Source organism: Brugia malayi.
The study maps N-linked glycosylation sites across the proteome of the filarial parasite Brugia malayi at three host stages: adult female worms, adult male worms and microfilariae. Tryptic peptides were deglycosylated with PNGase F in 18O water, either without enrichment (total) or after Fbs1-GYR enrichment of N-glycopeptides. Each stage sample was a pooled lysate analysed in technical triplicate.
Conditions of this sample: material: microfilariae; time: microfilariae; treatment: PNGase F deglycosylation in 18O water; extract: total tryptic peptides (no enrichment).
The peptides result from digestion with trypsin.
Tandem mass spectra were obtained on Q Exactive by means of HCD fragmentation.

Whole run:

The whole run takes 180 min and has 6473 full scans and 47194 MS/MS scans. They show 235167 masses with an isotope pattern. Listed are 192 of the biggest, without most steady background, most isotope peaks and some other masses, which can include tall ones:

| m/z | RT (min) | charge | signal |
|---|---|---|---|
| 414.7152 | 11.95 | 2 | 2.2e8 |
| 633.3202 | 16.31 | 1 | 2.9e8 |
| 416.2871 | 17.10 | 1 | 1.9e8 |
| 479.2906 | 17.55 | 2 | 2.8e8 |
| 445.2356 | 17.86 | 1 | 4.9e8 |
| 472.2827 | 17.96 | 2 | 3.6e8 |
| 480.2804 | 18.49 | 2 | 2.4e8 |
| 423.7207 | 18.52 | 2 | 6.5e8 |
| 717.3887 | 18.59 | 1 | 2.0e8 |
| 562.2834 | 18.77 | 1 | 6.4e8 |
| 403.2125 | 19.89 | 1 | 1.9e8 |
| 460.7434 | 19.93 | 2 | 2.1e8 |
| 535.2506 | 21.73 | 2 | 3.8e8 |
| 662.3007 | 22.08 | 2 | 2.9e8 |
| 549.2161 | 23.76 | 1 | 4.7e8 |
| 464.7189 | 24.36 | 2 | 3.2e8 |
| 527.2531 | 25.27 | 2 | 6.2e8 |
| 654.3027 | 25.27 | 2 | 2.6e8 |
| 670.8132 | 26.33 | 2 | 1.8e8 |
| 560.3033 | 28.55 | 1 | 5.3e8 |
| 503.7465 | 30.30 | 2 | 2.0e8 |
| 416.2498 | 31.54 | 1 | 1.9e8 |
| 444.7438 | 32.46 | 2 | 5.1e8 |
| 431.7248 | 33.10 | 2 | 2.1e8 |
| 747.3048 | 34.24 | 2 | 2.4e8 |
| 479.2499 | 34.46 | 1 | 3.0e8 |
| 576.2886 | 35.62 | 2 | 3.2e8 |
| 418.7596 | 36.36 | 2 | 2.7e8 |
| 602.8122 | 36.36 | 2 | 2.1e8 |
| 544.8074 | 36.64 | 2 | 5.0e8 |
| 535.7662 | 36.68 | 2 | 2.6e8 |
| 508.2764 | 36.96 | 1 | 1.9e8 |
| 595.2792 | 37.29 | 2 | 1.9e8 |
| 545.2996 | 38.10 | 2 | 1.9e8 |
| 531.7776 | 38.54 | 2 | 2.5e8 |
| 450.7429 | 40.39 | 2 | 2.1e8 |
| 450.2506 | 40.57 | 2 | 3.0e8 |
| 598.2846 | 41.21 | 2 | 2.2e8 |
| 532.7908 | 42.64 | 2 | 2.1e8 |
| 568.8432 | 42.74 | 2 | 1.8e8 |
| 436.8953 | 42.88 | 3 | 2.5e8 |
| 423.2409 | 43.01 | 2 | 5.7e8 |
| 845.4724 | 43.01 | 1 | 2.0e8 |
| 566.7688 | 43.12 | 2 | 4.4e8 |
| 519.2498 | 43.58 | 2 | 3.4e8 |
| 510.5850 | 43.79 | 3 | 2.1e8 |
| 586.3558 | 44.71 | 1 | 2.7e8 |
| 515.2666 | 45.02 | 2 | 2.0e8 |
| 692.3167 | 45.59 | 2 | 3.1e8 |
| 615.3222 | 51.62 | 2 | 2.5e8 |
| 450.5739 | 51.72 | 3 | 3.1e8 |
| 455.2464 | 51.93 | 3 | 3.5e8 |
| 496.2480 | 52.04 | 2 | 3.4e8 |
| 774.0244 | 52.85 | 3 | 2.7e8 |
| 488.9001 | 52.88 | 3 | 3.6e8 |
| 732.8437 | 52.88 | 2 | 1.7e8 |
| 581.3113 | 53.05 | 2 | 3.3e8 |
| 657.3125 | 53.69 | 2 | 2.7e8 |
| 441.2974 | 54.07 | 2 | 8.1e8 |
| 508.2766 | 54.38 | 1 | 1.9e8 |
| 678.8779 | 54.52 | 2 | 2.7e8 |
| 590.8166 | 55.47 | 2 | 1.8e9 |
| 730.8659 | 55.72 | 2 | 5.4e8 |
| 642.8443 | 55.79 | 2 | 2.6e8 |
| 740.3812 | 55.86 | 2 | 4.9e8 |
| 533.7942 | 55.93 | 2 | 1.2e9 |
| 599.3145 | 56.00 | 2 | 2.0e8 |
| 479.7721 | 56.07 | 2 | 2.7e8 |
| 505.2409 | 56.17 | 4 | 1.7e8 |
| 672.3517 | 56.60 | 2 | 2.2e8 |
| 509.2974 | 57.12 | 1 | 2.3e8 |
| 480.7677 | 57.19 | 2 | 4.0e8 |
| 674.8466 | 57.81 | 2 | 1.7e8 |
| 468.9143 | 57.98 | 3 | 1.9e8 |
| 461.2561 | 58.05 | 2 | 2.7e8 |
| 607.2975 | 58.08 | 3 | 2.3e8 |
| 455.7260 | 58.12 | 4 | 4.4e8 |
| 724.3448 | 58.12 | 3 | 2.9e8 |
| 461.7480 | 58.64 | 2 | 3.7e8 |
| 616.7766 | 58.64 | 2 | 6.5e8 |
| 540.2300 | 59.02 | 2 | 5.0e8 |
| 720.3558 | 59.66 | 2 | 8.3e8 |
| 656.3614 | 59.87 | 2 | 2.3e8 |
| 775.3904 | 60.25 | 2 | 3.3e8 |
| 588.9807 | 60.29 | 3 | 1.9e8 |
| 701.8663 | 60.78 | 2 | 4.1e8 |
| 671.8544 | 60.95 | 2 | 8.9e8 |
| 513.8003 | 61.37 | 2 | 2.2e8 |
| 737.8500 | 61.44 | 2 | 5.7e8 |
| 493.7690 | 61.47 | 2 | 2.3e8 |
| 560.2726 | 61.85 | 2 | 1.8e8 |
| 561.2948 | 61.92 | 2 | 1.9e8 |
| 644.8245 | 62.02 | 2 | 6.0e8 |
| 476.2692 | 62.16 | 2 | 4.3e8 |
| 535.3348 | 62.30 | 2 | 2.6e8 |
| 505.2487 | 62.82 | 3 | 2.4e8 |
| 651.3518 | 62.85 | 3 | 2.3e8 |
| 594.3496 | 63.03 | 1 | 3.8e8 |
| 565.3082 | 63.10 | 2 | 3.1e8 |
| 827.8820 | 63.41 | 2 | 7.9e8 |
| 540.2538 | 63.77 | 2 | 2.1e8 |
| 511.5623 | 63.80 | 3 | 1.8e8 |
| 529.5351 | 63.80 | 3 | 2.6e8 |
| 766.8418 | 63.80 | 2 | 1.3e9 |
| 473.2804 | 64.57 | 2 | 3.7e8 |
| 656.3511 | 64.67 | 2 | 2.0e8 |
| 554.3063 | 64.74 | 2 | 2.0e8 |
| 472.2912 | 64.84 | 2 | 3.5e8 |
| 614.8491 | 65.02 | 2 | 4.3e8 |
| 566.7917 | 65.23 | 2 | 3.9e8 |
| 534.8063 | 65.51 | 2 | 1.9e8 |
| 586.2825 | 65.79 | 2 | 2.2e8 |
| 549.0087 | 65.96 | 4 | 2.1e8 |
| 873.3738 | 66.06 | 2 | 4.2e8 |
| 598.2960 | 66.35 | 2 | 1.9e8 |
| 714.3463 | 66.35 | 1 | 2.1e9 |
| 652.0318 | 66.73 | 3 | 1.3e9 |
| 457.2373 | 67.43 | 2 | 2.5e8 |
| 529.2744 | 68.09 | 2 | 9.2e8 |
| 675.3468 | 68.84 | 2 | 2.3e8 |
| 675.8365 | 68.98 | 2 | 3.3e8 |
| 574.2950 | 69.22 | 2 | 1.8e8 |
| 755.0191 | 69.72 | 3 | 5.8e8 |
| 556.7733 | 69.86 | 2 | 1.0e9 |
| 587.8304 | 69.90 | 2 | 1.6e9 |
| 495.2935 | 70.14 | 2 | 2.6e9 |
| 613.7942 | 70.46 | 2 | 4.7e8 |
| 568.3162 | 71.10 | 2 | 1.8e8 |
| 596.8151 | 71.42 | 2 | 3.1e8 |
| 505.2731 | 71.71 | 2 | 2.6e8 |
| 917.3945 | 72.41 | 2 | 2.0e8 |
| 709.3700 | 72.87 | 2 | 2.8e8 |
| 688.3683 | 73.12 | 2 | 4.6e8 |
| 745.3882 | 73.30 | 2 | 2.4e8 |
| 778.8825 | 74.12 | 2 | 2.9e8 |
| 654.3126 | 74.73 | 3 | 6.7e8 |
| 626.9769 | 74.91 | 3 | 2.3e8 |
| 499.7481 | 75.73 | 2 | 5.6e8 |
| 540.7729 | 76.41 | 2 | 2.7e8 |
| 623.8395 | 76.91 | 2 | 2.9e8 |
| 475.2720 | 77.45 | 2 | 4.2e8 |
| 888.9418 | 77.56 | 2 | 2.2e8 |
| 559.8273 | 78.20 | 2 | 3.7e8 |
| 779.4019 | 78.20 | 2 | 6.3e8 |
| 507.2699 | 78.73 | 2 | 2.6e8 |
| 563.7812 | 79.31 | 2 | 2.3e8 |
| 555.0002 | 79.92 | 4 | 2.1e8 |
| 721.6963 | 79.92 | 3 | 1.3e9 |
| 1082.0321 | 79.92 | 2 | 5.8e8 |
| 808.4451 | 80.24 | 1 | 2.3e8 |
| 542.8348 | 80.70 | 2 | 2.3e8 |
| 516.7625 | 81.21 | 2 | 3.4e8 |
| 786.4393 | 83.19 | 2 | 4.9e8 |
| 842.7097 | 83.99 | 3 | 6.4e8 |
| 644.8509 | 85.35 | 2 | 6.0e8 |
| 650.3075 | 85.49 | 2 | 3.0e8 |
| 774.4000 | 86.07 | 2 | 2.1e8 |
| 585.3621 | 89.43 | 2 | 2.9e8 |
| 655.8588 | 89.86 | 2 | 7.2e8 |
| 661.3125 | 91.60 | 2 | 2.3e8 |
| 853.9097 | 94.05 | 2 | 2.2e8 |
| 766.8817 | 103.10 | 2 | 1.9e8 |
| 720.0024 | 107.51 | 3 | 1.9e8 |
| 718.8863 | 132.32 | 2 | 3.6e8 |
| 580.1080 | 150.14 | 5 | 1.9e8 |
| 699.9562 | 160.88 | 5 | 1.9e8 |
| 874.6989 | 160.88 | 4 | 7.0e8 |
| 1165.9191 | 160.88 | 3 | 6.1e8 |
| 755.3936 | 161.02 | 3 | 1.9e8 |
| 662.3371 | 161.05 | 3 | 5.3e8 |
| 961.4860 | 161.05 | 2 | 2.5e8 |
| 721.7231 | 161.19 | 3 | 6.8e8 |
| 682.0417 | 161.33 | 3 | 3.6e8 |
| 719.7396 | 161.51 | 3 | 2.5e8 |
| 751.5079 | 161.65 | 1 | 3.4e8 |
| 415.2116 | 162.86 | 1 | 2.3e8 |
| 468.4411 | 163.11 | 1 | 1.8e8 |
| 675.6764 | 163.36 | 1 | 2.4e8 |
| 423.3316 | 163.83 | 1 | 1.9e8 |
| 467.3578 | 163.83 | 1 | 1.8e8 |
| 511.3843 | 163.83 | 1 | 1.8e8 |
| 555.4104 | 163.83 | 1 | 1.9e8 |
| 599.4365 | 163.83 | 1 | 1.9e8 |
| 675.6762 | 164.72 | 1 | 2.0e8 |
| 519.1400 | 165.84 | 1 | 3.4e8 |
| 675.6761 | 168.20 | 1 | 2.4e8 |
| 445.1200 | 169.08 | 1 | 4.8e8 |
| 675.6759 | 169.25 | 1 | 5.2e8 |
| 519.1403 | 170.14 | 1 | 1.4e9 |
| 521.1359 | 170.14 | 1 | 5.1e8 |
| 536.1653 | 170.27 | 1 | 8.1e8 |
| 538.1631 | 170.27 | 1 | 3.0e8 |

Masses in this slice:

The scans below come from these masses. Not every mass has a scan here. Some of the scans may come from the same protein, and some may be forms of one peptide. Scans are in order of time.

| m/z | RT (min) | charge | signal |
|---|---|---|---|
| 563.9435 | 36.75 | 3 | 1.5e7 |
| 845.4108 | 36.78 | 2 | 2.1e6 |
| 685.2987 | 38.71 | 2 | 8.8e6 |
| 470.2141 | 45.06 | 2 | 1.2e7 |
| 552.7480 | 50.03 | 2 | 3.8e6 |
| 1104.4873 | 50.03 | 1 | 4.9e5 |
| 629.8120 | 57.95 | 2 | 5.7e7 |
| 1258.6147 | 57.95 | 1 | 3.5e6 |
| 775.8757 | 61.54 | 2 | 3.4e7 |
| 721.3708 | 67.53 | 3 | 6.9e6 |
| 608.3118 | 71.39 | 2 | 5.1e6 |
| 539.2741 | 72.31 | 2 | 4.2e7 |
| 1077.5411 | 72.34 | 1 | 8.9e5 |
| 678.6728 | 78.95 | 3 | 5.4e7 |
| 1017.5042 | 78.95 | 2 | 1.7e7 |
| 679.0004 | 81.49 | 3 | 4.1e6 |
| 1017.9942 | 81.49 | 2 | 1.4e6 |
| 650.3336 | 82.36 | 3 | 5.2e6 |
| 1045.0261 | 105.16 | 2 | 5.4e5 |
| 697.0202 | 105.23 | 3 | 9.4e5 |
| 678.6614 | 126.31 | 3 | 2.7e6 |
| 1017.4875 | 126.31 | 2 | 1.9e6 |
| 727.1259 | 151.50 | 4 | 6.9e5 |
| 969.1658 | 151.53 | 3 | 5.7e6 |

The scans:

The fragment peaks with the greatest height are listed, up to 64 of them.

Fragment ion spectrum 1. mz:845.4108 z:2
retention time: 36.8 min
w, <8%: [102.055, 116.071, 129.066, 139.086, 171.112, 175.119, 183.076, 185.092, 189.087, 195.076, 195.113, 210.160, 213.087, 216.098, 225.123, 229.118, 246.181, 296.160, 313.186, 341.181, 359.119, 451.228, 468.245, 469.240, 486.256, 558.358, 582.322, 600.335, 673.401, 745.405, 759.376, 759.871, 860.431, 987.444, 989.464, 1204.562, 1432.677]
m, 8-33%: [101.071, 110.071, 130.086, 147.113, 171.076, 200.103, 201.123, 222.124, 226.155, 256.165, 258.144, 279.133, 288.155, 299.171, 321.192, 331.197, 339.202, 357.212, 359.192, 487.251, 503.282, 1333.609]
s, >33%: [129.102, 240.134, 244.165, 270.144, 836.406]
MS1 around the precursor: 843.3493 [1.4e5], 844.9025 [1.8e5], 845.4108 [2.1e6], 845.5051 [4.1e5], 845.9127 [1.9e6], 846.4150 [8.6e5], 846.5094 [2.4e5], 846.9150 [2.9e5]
Assignment: EKVETNEDLETASPK 0.99
From: peptidylprolyl isomerase (Bma-fkb-6, A0A1U7F428)
Interpreted peaks: 102.06 [a(1)]; 129.10 [y(1)-18]; 130.09 [y(1)-17]; 147.11 [y(1)]; 226.16 [y(2)-18]; 240.13 [b(2)-18]; 244.17 [y(2)]; 258.14 [b(2)]; 313.19 [y(3)-18]; 331.20 [y(3)]; 339.20 [b(3)-18]; 357.21 [b(3)]; 359.12 [internal-NED]; 468.25 [b(4)-18]; 486.26 [b(4)]; 503.28 [y(5)]; 745.41 [y(7)]; 836.41 [parent-18^2]; 860.43 [y(8)]; 1204.56 [y(11)]; 1333.61 [y(12)]; 1432.68 [y(13)]

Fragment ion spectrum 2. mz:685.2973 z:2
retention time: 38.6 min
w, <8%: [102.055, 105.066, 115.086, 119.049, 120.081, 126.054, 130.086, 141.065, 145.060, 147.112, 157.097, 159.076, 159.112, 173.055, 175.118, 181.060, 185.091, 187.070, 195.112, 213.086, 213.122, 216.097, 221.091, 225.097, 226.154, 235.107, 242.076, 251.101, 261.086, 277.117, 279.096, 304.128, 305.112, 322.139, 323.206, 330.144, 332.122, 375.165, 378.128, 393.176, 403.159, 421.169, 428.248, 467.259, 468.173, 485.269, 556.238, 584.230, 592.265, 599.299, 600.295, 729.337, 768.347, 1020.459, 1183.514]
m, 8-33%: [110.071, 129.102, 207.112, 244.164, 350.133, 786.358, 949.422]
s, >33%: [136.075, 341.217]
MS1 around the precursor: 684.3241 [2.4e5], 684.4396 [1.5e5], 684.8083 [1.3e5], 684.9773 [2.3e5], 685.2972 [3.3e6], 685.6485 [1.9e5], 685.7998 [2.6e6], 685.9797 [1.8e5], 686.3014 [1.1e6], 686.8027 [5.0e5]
Assignment: ADYAYGEN(+0.98)GSPPK 0.99
From: peptidylprolyl isomerase (Bma-fkb-6, A0A1U7F428)
Interpreted peaks: 102.06 [immonium E]; 129.10 [y(1)-18]; 130.09 [y(1)-17]; 136.08 [immonium Y]; 145.06 [internal-GS]; 147.11 [y(1)]; 157.10 [internal-SP-28]; 159.08 [a(2)]; 173.06 [internal-N(+0.98)G]; 185.09 [internal-SP]; 187.07 [b(2)]; 195.11 [internal-PP]; 207.11 [internal-YA-28]; 221.09 [internal-YG]; 226.15 [y(2)-18]; 235.11 [internal-YA]; 244.16 [y(2)]; 251.10 [internal-DY-28]; 279.10 [internal-DY]; 322.14 [a(3)]; 323.21 [y(3)-18]; 332.12 [b(3)-18]; 341.22 [y(3)]; 350.13 [b(3)]; 393.18 [a(4)]; 403.16 [b(4)-18]; 421.17 [b(4)]; 428.25 [y(4)]; 467.26 [y(5)-18]; 485.27 [y(5)]; 556.24 [a(5)]; 584.23 [b(5)]; 592.27 [y(11)^2]; 600.30 [y(6)]; 729.34 [y(7)]; 768.35 [y(8)-18]; 786.36 [y(8)]; 949.42 [y(9)]; 1020.46 [y(10)]; 1183.51 [y(11)]

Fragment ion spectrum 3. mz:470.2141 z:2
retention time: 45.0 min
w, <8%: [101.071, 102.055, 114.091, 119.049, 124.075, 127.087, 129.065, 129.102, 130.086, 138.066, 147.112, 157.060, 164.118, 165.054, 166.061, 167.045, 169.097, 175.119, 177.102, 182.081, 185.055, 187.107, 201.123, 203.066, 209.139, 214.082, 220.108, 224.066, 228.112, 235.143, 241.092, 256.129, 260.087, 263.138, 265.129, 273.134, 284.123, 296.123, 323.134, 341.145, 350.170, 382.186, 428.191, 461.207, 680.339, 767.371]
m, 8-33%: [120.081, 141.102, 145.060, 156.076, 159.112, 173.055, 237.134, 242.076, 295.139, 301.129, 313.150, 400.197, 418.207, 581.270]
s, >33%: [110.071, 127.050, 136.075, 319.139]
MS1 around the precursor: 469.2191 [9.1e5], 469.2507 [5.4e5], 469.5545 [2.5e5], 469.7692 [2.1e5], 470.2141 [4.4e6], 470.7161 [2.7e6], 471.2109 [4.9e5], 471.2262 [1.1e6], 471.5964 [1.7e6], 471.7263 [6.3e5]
Assignment: GDSVYVHY 0.99
From: peptidylprolyl isomerase (Bma-fkb-6, A0A1U7F428)
Interpreted peaks: 110.07 [immonium H]; 136.08 [immonium Y]; 145.06 [a(2)]; 159.11 [internal-SV-28]; 169.10 [internal-SV-18]; 173.06 [b(2)]; 182.08 [y(1)]; 185.06 [internal-DS-18]; 187.11 [internal-SV]; 203.07 [internal-DS]; 209.14 [internal-VH-28]; 235.14 [internal-VY-28]; 237.13 [internal-VH]; 242.08 [b(3)-18]; 260.09 [b(3)]; 263.14 [internal-VY]; 301.13 [y(2)-18]; 319.14 [y(2)]; 341.15 [b(4)-18]; 350.17 [internal-SVY]; 400.20 [y(3)-18]; 418.21 [y(3)]; 461.21 [parent-18^2]; 581.27 [y(4)]; 680.34 [y(5)]; 767.37 [y(6)]

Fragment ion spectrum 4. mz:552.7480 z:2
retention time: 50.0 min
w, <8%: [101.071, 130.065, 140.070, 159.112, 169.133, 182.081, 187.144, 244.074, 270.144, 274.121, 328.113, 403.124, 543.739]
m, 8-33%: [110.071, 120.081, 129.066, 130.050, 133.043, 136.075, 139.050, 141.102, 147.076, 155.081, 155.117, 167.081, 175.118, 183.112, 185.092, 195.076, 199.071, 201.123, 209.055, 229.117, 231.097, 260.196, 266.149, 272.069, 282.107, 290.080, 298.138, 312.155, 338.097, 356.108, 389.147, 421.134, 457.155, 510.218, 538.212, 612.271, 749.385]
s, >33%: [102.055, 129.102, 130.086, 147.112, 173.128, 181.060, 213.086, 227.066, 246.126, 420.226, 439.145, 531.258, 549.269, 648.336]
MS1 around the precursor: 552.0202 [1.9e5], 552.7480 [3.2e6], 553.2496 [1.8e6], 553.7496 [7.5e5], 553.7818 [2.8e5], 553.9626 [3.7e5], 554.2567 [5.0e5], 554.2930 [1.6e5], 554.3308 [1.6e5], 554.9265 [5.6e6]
Assignment: (-17.03)-QDETVEC(+57.02)IK 0.99
From: peptidylprolyl isomerase (Bma-fkb-6, A0A1U7F428)
Interpreted peaks: 101.07 [immonium Q]; 102.06 [immonium E]; 129.10 [y(1)-18]; 130.09 [y(1)-17]; 133.04 [immonium C(cam)]; 147.11 [y(1)]; 173.13 [internal-TV-28]; 183.11 [internal-TV-18]; 199.07 [a(2)]; 201.12 [internal-TV]; 209.06 [b(2)-18]; 213.09 [internal-ET-18]; 227.07 [b(2)]; 229.12 [internal-VE]; 231.10 [internal-ET]; 246.13 [internal-C(+57.02)I-28]; 260.20 [y(2)]; 272.07 [internal-EC(+57.02)-18]; 274.12 [internal-C(+57.02)I]; 290.08 [internal-EC(+57.02)]; 328.11 [a(3)]; 338.10 [b(3)-18]; 356.11 [b(3)]; 389.15 [internal-VEC(+57.02)]; 420.23 [y(3)]; 439.15 [b(4)-18]; 457.16 [b(4)]; 531.26 [y(4)-18]; 538.21 [b(5)-18]; 543.74 [parent-18^2]; 549.27 [y(4)]; 648.34 [y(5)]; 749.39 [y(6)]

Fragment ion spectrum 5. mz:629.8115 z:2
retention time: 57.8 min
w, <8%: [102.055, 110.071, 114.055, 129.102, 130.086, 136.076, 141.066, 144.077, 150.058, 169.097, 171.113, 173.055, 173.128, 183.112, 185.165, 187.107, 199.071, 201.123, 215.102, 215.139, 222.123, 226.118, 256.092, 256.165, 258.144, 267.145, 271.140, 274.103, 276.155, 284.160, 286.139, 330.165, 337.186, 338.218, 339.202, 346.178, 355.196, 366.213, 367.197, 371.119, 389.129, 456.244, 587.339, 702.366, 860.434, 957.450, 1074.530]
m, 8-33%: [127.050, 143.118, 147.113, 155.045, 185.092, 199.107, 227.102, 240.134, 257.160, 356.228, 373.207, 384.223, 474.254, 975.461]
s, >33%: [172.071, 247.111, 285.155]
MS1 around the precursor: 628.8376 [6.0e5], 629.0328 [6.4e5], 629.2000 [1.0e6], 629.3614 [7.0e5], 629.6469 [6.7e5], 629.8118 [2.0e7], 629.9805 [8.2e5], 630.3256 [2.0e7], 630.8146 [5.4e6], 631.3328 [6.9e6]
Assignment: (+42.01)-AAVDGTDITPEK 0.99
From: peptidylprolyl isomerase (Bma-fkb-6, A0A1U7F428)
Interpreted peaks: 102.06 [immonium E]; 114.06 [b(1)]; 129.10 [y(1)-18]; 130.09 [y(1)-17]; 147.11 [y(1)]; 185.09 [b(2)]; 256.09 [internal-DGT-18]; 256.17 [a(3)]; 258.14 [y(2)-18]; 274.10 [internal-DGT]; 276.16 [y(2)]; 284.16 [b(3)]; 286.14 [internal-AVD]; 330.17 [internal-TDI]; 355.20 [y(3)-18]; 373.21 [y(3)]; 389.13 [internal-DGTD]; 456.24 [y(4)-18]; 474.25 [y(4)]; 587.34 [y(5)]; 702.37 [y(6)]; 860.43 [y(8)]; 957.45 [y(9)-18]; 975.46 [y(9)]; 1074.53 [y(10)]

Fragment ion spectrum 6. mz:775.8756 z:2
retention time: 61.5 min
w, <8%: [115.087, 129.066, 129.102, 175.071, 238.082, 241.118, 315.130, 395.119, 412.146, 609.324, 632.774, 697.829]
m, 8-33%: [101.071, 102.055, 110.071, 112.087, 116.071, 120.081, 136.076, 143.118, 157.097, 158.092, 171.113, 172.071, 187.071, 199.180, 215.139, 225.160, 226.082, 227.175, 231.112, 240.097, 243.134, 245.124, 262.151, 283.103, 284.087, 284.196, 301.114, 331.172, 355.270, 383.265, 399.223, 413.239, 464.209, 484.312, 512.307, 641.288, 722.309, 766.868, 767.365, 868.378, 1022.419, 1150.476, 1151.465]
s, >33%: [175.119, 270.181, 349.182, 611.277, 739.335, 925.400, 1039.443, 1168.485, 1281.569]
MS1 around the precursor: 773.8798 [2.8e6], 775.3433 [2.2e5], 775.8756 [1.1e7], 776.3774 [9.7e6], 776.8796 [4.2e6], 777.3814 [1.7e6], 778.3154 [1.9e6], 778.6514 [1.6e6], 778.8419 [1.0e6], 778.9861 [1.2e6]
Assignment: VGILENGEQFDSSR 0.99
From: peptidylprolyl isomerase (Bma-fkb-6, A0A1U7F428)
Interpreted peaks: 101.07 [immonium Q]; 102.06 [immonium E]; 112.09 [immonium R-17]; 120.08 [immonium F]; 129.10 [a(2)]; 143.12 [internal-GI-28]; 157.10 [b(2)]; 158.09 [y(1)-17]; 171.11 [internal-GI]; 172.07 [internal-NG]; 175.07 [internal-SS]; 175.12 [y(1)]; 187.07 [internal-GE]; 199.18 [internal-IL-28]; 215.14 [internal-LE-28]; 227.18 [internal-IL]; 243.13 [internal-LE]; 245.12 [y(2)-17]; 262.15 [y(2)]; 270.18 [b(3)]; 283.10 [internal-ENG-18]; 284.20 [internal-GIL]; 301.11 [internal-ENG]; 315.13 [internal-GEQ]; 331.17 [y(3)-18]; 349.18 [y(3)]; 355.27 [a(4)]; 383.27 [b(4)]; 413.24 [internal-GILE]; 464.21 [y(4)]; 484.31 [a(5)]; 512.31 [b(5)]; 609.32 [b(6)-17]; 611.28 [y(5)]; 632.77 [y(11)-17^2]; 641.29 [y(11)^2]; 697.83 [y(12)^2]; 722.31 [y(6)-17]; 739.34 [y(6)]; 766.87 [parent-18^2]; 767.37 [parent-17^2]; 868.38 [y(7)]; 925.40 [y(8)]; 1022.42 [y(9)-17]; 1039.44 [y(9)]; 1150.48 [y(10)-18]; 1151.47 [y(10)-17]; 1168.49 [y(10)]; 1281.57 [y(11)]

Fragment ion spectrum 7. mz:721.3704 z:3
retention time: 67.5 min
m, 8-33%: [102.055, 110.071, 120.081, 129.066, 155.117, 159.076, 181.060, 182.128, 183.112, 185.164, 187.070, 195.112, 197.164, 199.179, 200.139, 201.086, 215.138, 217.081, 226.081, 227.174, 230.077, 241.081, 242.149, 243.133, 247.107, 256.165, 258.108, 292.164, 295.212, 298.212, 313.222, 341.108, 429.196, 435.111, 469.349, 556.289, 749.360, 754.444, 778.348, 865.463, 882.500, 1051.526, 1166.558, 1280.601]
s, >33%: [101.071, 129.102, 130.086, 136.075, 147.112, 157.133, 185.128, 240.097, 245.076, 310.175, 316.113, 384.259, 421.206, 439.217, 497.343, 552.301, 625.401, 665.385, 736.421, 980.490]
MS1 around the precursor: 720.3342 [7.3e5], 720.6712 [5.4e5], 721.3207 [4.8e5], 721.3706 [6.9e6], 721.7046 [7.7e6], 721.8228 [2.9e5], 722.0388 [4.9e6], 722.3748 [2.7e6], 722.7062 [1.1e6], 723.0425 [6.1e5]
Assignment: KALALQEQNDADEAIIEYK 0.99
From: peptidylprolyl isomerase (Bma-fkb-6, A0A1U7F428)
Interpreted peaks: 101.07 [immonium Q]; 102.06 [immonium E]; 129.10 [y(1)-18]; 130.09 [y(1)-17]; 136.08 [immonium Y]; 147.11 [y(1)]; 157.13 [internal-AL-28]; 159.08 [internal-DA-28]; 182.13 [b(2)-18]; 183.11 [b(2)-17]; 185.13 [internal-AL]; 187.07 [internal-DA]; 199.18 [internal-II-28]; 200.14 [b(2)]; 201.09 [internal-EA]; 215.14 [internal-IE-28]; 217.08 [internal-DE-28]; 227.17 [internal-II]; 230.08 [internal-ND]; 240.10 [internal-QE-18]; 242.15 [internal-LQ]; 243.13 [internal-IE]; 245.08 [internal-DE]; 256.17 [internal-ALA]; 258.11 [internal-QE]; 292.16 [y(2)-18]; 295.21 [b(3)-18]; 298.21 [internal-LAL]; 310.18 [y(2)]; 313.22 [b(3)]; 316.11 [internal-ADE]; 384.26 [b(4)]; 421.21 [y(3)-18]; 429.20 [internal-DEAI]; 439.22 [y(3)]; 469.35 [a(5)]; 497.34 [b(5)]; 552.30 [y(4)]; 556.29 [b(10)^2]; 625.40 [b(6)]; 665.39 [y(5)]; 736.42 [y(6)]; 749.36 [b(14)^2]; 754.44 [b(7)]; 865.46 [y(7)]; 882.50 [b(8)]; 980.49 [y(8)]; 1051.53 [y(9)]; 1166.56 [y(10)]; 1280.60 [y(11)]

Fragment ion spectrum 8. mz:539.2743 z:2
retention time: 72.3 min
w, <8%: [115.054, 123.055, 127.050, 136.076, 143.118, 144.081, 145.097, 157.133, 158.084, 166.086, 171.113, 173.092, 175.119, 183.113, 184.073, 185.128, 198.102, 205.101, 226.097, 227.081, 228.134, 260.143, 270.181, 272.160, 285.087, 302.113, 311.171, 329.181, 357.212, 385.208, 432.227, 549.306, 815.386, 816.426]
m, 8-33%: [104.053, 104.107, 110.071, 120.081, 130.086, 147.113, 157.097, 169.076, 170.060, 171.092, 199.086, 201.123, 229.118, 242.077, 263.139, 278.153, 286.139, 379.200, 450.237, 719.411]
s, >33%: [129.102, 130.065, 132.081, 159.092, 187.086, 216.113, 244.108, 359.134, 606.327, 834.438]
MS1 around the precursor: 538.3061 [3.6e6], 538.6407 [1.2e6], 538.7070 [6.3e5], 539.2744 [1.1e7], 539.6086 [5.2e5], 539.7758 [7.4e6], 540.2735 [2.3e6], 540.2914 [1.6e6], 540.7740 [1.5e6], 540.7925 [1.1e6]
Assignment: GWDLGVATMK 0.99
From: peptidylprolyl isomerase (Bma-fkb-6, A0A1U7F428)
Interpreted peaks: 104.05 [immonium M]; 129.10 [y(1)-18]; 130.09 [y(1)-17]; 143.12 [internal-LG-28]; 145.10 [internal-AT-28]; 147.11 [y(1)]; 157.10 [internal-GV]; 159.09 [immonium W]; 171.11 [internal-LG]; 173.09 [internal-AT]; 201.12 [internal-DL-28]; 216.11 [a(2)]; 226.10 [b(2)-18]; 228.13 [internal-GVA]; 229.12 [internal-DL]; 244.11 [b(2)]; 260.14 [y(2)-18]; 270.18 [internal-LGV]; 272.16 [internal-VAT]; 278.15 [y(2)]; 286.14 [internal-DLG]; 302.11 [internal-WD]; 329.18 [internal-GVAT]; 359.13 [b(3)]; 379.20 [y(3)]; 385.21 [internal-DLGV]; 432.23 [y(4)-18]; 450.24 [y(4)]; 549.31 [y(5)]; 606.33 [y(6)]; 719.41 [y(7)]; 816.43 [y(8)-18]; 834.44 [y(8)]

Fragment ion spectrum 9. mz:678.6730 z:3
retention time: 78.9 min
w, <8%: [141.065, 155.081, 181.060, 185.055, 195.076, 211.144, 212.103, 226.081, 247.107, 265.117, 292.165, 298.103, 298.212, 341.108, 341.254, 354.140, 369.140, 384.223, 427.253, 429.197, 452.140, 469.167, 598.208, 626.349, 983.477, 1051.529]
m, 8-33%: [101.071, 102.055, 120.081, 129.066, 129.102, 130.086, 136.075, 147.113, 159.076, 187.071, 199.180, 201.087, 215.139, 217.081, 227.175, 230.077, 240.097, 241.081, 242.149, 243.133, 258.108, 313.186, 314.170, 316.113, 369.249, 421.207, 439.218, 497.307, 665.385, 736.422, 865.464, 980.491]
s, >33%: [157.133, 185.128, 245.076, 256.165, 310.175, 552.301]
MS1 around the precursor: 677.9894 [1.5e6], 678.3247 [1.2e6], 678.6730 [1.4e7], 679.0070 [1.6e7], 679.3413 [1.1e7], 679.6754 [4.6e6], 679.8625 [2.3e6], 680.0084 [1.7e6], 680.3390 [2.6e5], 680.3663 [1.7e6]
Compared with scan 7, this peptide measures about 128.09 Da lighter. Shared peaks include scan 7's y(2), y(3), y(4), y(5), y(6), y(7), y(8) and y(9). Shifted by that mass: scan 7's b(3) to 185.13 (b(2) here), b(4) to 256.17 (b(3) here), b(5) to 369.25 (b(4) here), b(6) to 497.31 (b(5) here), b(7) to 626.35 (b(6) here).
Assignment: ALALQEQNDADEAIIEYK 0.99
From: peptidylprolyl isomerase (Bma-fkb-6, A0A1U7F428)
Interpreted peaks: 101.07 [immonium Q]; 102.06 [immonium E]; 129.10 [y(1)-18]; 130.09 [y(1)-17]; 136.08 [immonium Y]; 147.11 [y(1)]; 157.13 [a(2)]; 159.08 [internal-DA-28]; 185.13 [b(2)]; 187.07 [internal-DA]; 199.18 [internal-II-28]; 201.09 [internal-EA]; 215.14 [internal-IE-28]; 217.08 [internal-DE-28]; 227.18 [internal-II]; 230.08 [internal-ND]; 240.10 [internal-QE-18]; 242.15 [internal-LQ]; 243.13 [internal-IE]; 245.08 [internal-DE]; 256.17 [b(3)]; 258.11 [internal-QE]; 292.17 [y(2)-18]; 298.10 [internal-ADE-18]; 298.21 [internal-LAL]; 310.18 [y(2)]; 313.19 [internal-ALQ]; 314.17 [internal-EAI]; 316.11 [internal-ADE]; 341.25 [a(4)]; 369.25 [b(4)]; 421.21 [y(3)-18]; 427.25 [internal-EAII]; 429.20 [internal-DEAI]; 439.22 [y(3)]; 497.31 [b(5)]; 552.30 [y(4)]; 626.35 [b(6)]; 665.39 [y(5)]; 736.42 [y(6)]; 865.46 [y(7)]; 980.49 [y(8)]; 983.48 [b(9)]; 1051.53 [y(9)]

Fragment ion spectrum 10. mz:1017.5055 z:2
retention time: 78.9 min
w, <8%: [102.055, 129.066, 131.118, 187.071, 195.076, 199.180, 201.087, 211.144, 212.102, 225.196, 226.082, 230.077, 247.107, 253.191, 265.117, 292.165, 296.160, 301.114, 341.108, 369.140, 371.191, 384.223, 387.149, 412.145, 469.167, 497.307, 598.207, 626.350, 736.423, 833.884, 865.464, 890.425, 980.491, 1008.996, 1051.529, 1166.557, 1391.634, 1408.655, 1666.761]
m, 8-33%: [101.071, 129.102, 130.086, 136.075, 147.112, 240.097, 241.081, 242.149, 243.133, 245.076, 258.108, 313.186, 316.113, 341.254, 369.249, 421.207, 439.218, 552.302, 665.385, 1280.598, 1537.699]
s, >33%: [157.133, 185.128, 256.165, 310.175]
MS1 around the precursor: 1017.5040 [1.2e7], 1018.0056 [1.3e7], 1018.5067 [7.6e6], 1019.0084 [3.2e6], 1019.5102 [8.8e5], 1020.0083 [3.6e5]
Same neutral mass as scan 9, in a different charge state and at about the same time. Recurring here: that scan's y(2), y(3), y(4), y(5), y(6), y(7), y(8) and y(9).
Assignment: ALALQEQNDADEAIIEYK 0.99
From: peptidylprolyl isomerase (Bma-fkb-6, A0A1U7F428)
Interpreted peaks: 101.07 [immonium Q]; 102.06 [immonium E]; 129.10 [y(1)-18]; 130.09 [y(1)-17]; 136.08 [immonium Y]; 147.11 [y(1)]; 157.13 [a(2)]; 185.13 [b(2)]; 187.07 [internal-DA]; 201.09 [internal-EA]; 230.08 [internal-ND]; 240.10 [internal-QE-18]; 242.15 [internal-LQ]; 243.13 [internal-IE]; 245.08 [internal-DE]; 256.17 [b(3)]; 258.11 [internal-QE]; 292.17 [y(2)-18]; 301.11 [internal-NDA]; 310.18 [y(2)]; 313.19 [internal-ALQ]; 316.11 [internal-ADE]; 341.25 [a(4)]; 369.25 [b(4)]; 371.19 [internal-LQE]; 387.15 [internal-ADEA]; 421.21 [y(3)-18]; 439.22 [y(3)]; 497.31 [b(5)]; 552.30 [y(4)]; 626.35 [b(6)]; 665.39 [y(5)]; 736.42 [y(6)]; 865.46 [y(7)]; 980.49 [y(8)]; 1009.00 [parent-17^2]; 1051.53 [y(9)]; 1166.56 [y(10)]; 1280.60 [y(11)]; 1391.63 [y(12)-17]; 1408.66 [y(12)]; 1537.70 [y(13)]

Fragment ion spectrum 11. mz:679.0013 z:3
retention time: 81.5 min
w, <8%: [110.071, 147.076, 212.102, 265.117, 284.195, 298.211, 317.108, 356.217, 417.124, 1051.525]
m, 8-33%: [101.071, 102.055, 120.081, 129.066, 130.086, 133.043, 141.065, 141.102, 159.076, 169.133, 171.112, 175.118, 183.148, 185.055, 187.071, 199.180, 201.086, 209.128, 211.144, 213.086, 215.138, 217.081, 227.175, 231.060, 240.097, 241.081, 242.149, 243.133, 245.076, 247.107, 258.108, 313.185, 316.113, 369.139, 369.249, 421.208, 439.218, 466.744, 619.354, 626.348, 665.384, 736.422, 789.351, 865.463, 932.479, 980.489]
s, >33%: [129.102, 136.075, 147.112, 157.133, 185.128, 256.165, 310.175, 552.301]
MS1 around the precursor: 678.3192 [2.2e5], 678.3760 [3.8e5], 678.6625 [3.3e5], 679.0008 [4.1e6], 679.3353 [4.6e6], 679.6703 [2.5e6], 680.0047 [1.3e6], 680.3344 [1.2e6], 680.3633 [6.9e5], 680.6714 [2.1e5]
Relative to scan 9, the neutral mass is about 0.98 Da heavier. Recurring here: that scan's y(2), y(3), y(4), y(5), y(6), y(7), y(8) and y(9).
Assignment: ALALQEQN(+0.98)DADEAIIEYK 0.85; or ALALQEQ(+0.98)NDADEAIIEYK 0.10
These differ only in where the modification sits.
From: peptidylprolyl isomerase (Bma-fkb-6, A0A1U7F428)
Interpreted peaks for the leading candidate: 101.07 [immonium Q]; 102.06 [immonium E]; 129.10 [y(1)-18]; 130.09 [y(1)-17]; 136.08 [immonium Y]; 147.08 [y(2)-17^2]; 147.11 [y(1)]; 157.13 [a(2)]; 159.08 [internal-DA-28]; 185.13 [b(2)]; 187.07 [internal-DA]; 199.18 [internal-II-28]; 201.09 [internal-EA]; 215.14 [internal-IE-28]; 217.08 [internal-DE-28]; 227.18 [internal-II]; 231.06 [internal-N(+0.98)D]; 240.10 [internal-QE-18]; 242.15 [internal-LQ]; 243.13 [internal-IE]; 245.08 [internal-DE]; 256.17 [b(3)]; 258.11 [internal-QE]; 298.21 [internal-LAL]; 310.18 [y(2)]; 313.19 [internal-ALQ]; 316.11 [internal-ADE]; 356.22 [internal-IIE]; 369.25 [b(4)]; 417.12 [internal-N(+0.98)DAD]; 421.21 [y(3)-18]; 439.22 [y(3)]; 552.30 [y(4)]; 626.35 [b(6)]; 665.38 [y(5)]; 736.42 [y(6)]; 865.46 [y(7)]; 980.49 [y(8)]; 1051.53 [y(9)]

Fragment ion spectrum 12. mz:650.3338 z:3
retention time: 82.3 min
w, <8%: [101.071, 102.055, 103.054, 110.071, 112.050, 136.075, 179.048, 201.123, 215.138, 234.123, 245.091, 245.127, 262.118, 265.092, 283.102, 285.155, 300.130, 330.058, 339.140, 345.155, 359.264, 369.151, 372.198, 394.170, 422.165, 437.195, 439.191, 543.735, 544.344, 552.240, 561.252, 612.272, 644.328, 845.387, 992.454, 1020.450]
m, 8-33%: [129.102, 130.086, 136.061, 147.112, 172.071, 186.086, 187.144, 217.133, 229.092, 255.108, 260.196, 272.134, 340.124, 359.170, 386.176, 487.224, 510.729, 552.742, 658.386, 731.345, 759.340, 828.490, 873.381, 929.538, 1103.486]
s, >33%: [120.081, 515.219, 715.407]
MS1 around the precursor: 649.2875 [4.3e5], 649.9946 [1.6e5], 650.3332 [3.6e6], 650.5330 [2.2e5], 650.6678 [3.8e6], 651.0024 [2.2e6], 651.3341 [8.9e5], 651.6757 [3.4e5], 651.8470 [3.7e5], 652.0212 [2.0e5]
Assignment: DRNEPFNFTLGNGQVIK 0.99
From: peptidylprolyl isomerase (Bma-fkb-6, A0A1U7F428)
Interpreted peaks: 101.07 [immonium Q]; 102.06 [immonium E]; 120.08 [immonium F]; 129.10 [y(1)-18]; 130.09 [y(1)-17]; 147.11 [y(1)]; 172.07 [internal-GN]; 186.09 [internal-GQ]; 187.14 [internal-TL-28]; 215.14 [internal-TL]; 217.13 [internal-PF-28]; 229.09 [internal-GNG]; 234.12 [internal-FN-28]; 245.13 [internal-PF]; 255.11 [b(2)-17]; 260.20 [y(2)]; 262.12 [internal-FN]; 272.13 [b(2)]; 285.16 [internal-LGN]; 300.13 [internal-NGQ]; 359.17 [internal-PFN]; 359.26 [y(3)]; 369.15 [b(3)-17]; 386.18 [b(3)]; 437.20 [b(7)^2]; 487.22 [a(4)]; 510.73 [b(8)^2]; 515.22 [b(4)]; 544.34 [y(5)]; 552.74 [b(9)-17^2]; 561.25 [b(9)^2]; 612.27 [b(5)]; 644.33 [parent-18^3]; 658.39 [y(6)]; 715.41 [y(7)]; 731.35 [a(6)]; 759.34 [b(6)]; 828.49 [y(8)]; 845.39 [a(7)]; 873.38 [b(7)]; 929.54 [y(9)]; 992.45 [a(8)]; 1020.45 [b(8)]; 1103.49 [b(9)-18]

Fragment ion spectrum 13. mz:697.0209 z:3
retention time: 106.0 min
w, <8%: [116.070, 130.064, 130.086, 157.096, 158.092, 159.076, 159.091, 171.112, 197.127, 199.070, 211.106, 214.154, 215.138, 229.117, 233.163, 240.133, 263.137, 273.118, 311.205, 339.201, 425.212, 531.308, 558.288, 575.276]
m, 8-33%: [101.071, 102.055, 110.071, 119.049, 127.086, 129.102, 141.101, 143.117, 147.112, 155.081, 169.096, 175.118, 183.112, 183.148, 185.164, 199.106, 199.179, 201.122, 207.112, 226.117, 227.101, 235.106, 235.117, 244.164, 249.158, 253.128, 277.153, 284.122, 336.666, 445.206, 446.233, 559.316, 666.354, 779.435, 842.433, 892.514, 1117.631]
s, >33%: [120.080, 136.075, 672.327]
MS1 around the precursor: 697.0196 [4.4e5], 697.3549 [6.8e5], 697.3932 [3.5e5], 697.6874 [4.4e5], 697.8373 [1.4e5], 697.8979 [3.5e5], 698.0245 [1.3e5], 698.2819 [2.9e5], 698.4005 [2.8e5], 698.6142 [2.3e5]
Assignment: EVSFILGEGSEVGLPEGVDR 0.90
From: peptidylprolyl isomerase (Bma-fkb-6, A0A1U7F428)
Interpreted peaks: 102.06 [a(1)]; 120.08 [immonium F]; 158.09 [y(1)-17]; 175.12 [y(1)]; 201.12 [a(2)]; 211.11 [b(2)-18]; 229.12 [b(2)]; 273.12 [y(2)-17]; 284.12 [internal-PEG]; 336.67 [y(6)^2]; 445.21 [b(4)-18]; 446.23 [y(4)]; 558.29 [b(5)-18]; 575.28 [y(5)]; 672.33 [y(6)]; 842.43 [y(8)]

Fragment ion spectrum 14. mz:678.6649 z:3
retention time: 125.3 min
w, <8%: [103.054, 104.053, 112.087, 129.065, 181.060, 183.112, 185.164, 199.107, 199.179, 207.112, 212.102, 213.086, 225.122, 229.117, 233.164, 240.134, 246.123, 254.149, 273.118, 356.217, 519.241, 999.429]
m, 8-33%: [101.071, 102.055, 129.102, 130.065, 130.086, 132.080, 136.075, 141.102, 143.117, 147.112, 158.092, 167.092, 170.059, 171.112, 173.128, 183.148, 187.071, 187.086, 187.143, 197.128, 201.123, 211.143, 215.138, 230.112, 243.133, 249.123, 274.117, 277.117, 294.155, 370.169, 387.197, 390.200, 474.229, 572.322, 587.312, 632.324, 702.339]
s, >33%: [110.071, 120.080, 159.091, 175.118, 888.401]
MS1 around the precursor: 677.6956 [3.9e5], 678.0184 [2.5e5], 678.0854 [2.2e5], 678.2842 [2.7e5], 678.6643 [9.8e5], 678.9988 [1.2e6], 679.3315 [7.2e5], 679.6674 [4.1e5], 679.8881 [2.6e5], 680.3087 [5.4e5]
Assignment: FEIELLSWQGEDISPDR 0.99
From: peptidylprolyl isomerase (Bma-fkb-6, A0A1U7F428)
Interpreted peaks: 101.07 [immonium Q]; 102.06 [immonium E]; 112.09 [immonium R-17]; 120.08 [immonium F]; 158.09 [y(1)-17]; 159.09 [immonium W]; 173.13 [internal-LS-28]; 175.12 [y(1)]; 183.11 [internal-LS-18]; 187.07 [internal-GE]; 201.12 [internal-LS]; 213.09 [internal-PD]; 215.14 [internal-EI-28]; 225.12 [internal-EI-18]; 229.12 [internal-DI]; 243.13 [internal-EI]; 246.12 [internal-SW-28]; 249.12 [a(2)]; 273.12 [y(2)-17]; 274.12 [internal-SW]; 277.12 [b(2)]; 356.22 [internal-IEL]; 370.17 [y(3)-17]; 387.20 [y(3)]; 390.20 [b(3)]; 474.23 [y(4)]; 519.24 [b(4)]; 587.31 [y(5)]; 632.32 [b(5)]; 702.34 [y(6)]; 888.40 [y(8)]; 999.43 [y(9)-17]

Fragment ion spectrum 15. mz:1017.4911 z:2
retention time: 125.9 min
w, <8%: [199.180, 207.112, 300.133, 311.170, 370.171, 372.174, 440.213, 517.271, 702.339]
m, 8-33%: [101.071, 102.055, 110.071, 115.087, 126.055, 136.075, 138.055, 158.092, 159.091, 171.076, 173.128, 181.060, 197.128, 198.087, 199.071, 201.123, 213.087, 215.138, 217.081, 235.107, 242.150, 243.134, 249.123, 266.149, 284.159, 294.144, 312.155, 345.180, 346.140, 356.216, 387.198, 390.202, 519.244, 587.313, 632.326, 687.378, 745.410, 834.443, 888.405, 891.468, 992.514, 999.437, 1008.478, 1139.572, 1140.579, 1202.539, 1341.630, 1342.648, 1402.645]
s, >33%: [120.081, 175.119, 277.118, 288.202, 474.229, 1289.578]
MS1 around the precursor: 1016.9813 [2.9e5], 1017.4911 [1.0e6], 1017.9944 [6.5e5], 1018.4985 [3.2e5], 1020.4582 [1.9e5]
The same neutral mass as scan 14, at another charge. Recurring here: that scan's b(4), b(5), y(1), y(3), y(4), y(5), y(6) and y(8).
Assignment: FEIELLSWQGEDISPDR 0.99
From: peptidylprolyl isomerase (Bma-fkb-6, A0A1U7F428)
Interpreted peaks: 101.07 [immonium Q]; 102.06 [immonium E]; 120.08 [immonium F]; 158.09 [y(1)-17]; 159.09 [immonium W]; 173.13 [internal-LS-28]; 175.12 [y(1)]; 201.12 [internal-LS]; 213.09 [internal-PD]; 215.14 [internal-EI-28]; 243.13 [internal-EI]; 249.12 [a(2)]; 277.12 [b(2)]; 356.22 [internal-IEL]; 370.17 [y(3)-17]; 372.17 [internal-EIE]; 387.20 [y(3)]; 390.20 [b(3)]; 474.23 [y(4)]; 519.24 [b(4)]; 587.31 [y(5)]; 632.33 [b(5)]; 702.34 [y(6)]; 745.41 [b(6)]; 888.41 [y(8)]; 999.44 [y(9)-17]; 1008.48 [parent-18^2]; 1202.54 [y(10)]; 1289.58 [y(11)]; 1402.65 [y(12)]

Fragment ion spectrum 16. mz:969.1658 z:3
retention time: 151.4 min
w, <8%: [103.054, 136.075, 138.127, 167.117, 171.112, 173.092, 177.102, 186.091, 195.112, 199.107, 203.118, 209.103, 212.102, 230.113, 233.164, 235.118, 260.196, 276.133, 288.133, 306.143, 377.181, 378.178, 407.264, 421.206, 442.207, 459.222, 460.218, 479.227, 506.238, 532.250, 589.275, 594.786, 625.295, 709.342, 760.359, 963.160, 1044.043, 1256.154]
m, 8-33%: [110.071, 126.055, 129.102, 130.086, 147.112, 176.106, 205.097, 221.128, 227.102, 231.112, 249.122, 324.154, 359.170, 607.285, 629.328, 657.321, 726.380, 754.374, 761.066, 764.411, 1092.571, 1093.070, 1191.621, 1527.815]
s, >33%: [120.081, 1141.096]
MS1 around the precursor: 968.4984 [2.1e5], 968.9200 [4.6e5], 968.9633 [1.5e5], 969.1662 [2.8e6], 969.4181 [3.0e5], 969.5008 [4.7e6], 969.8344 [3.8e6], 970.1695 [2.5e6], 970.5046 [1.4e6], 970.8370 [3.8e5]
Assignment: FTFGATPPPEYGLPPHAEIDFTLFLK 0.90
From: peptidylprolyl isomerase (Bma-fkb-6, A0A1U7F428)
Interpreted peaks: 110.07 [immonium H]; 120.08 [immonium F]; 129.10 [y(1)-18]; 130.09 [y(1)-17]; 136.08 [immonium Y]; 147.11 [y(1)]; 167.12 [internal-PP-28]; 171.11 [internal-GL]; 173.09 [internal-AT]; 177.10 [internal-FG-28]; 195.11 [internal-PP]; 199.11 [internal-TP]; 205.10 [internal-FG]; 209.10 [internal-HA]; 212.10 [internal-GAT-18]; 221.13 [a(2)]; 227.10 [internal-PE]; 230.11 [internal-GAT]; 231.11 [b(2)-18]; 235.12 [internal-PH]; 249.12 [b(2)]; 260.20 [y(2)]; 276.13 [internal-FGA]; 288.13 [internal-TFG-18]; 306.14 [internal-TFG]; 324.15 [internal-PPE]; 377.18 [internal-TFGA]; 378.18 [b(3)-18]; 407.26 [y(3)]; 421.21 [internal-PPPE]; 506.24 [b(5)-18]; 532.25 [internal-PPHAE]; 607.29 [b(6)-18]; 625.30 [b(6)]; 657.32 [internal-PPEYGL]; 764.41 [y(13)^2]; 963.16 [parent-18^3]; 1044.04 [y(18)^2]; 1092.57 [y(19)^2]; 1093.07 [y(19)^2 isotope]; 1141.10 [y(20)^2]; 1191.62 [y(21)^2]; 1527.82 [y(13)]

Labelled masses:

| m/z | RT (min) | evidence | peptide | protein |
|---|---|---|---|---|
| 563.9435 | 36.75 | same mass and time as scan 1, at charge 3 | EKVETNEDLETASPK | Bma-fkb-6 |
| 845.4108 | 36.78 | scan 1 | EKVETNEDLETASPK | Bma-fkb-6 |
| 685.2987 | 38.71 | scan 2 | ADYAYGEN(+0.98)GSPPK | Bma-fkb-6 |
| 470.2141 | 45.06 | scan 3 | GDSVYVHY | Bma-fkb-6 |
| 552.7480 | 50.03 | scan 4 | (-17.03)-QDETVEC(+57.02)IK | Bma-fkb-6 |
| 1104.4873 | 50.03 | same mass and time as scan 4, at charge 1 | (-17.03)-QDETVEC(+57.02)IK | Bma-fkb-6 |
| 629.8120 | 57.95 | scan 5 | (+42.01)-AAVDGTDITPEK | Bma-fkb-6 |
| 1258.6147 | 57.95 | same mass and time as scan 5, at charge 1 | (+42.01)-AAVDGTDITPEK | Bma-fkb-6 |
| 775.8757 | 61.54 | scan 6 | VGILENGEQFDSSR | Bma-fkb-6 |
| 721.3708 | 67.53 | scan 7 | KALALQEQNDADEAIIEYK | Bma-fkb-6 |
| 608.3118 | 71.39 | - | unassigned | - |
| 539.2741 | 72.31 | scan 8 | GWDLGVATMK | Bma-fkb-6 |
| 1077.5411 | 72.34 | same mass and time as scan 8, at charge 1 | GWDLGVATMK | Bma-fkb-6 |
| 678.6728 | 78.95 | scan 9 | ALALQEQNDADEAIIEYK | Bma-fkb-6 |
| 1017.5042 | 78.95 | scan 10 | ALALQEQNDADEAIIEYK | Bma-fkb-6 |
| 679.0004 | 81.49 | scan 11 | ALALQEQN(+0.98)DADEAIIEYK (site uncertain) | Bma-fkb-6 |
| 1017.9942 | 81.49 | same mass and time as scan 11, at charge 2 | ALALQEQN(+0.98)DADEAIIEYK (site uncertain) | Bma-fkb-6 |
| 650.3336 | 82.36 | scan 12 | DRNEPFNFTLGNGQVIK | Bma-fkb-6 |
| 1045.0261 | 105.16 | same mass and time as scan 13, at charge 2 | EVSFILGEGSEVGLPEGVDR | Bma-fkb-6 |
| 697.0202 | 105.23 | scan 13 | EVSFILGEGSEVGLPEGVDR | Bma-fkb-6 |
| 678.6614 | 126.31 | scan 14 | FEIELLSWQGEDISPDR | Bma-fkb-6 |
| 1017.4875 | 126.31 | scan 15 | FEIELLSWQGEDISPDR | Bma-fkb-6 |
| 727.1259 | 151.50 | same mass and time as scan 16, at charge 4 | FTFGATPPPEYGLPPHAEIDFTLFLK | Bma-fkb-6 |
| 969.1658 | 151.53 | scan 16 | FTFGATPPPEYGLPPHAEIDFTLFLK | Bma-fkb-6 |

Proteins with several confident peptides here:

- Scans 1, 2, 3, 4, 5, 6, 7, 8, 9, 10, 11, 12, 13, 14, 15 and 16: 13 peptides of peptidylprolyl isomerase (Bma-fkb-6, A0A1U7F428). These scans cover residues 2-13, 34-82, 93-105, 114-130, 171-190, 210-235, 317-325, 344-362 and 407-421 of its 426 residues.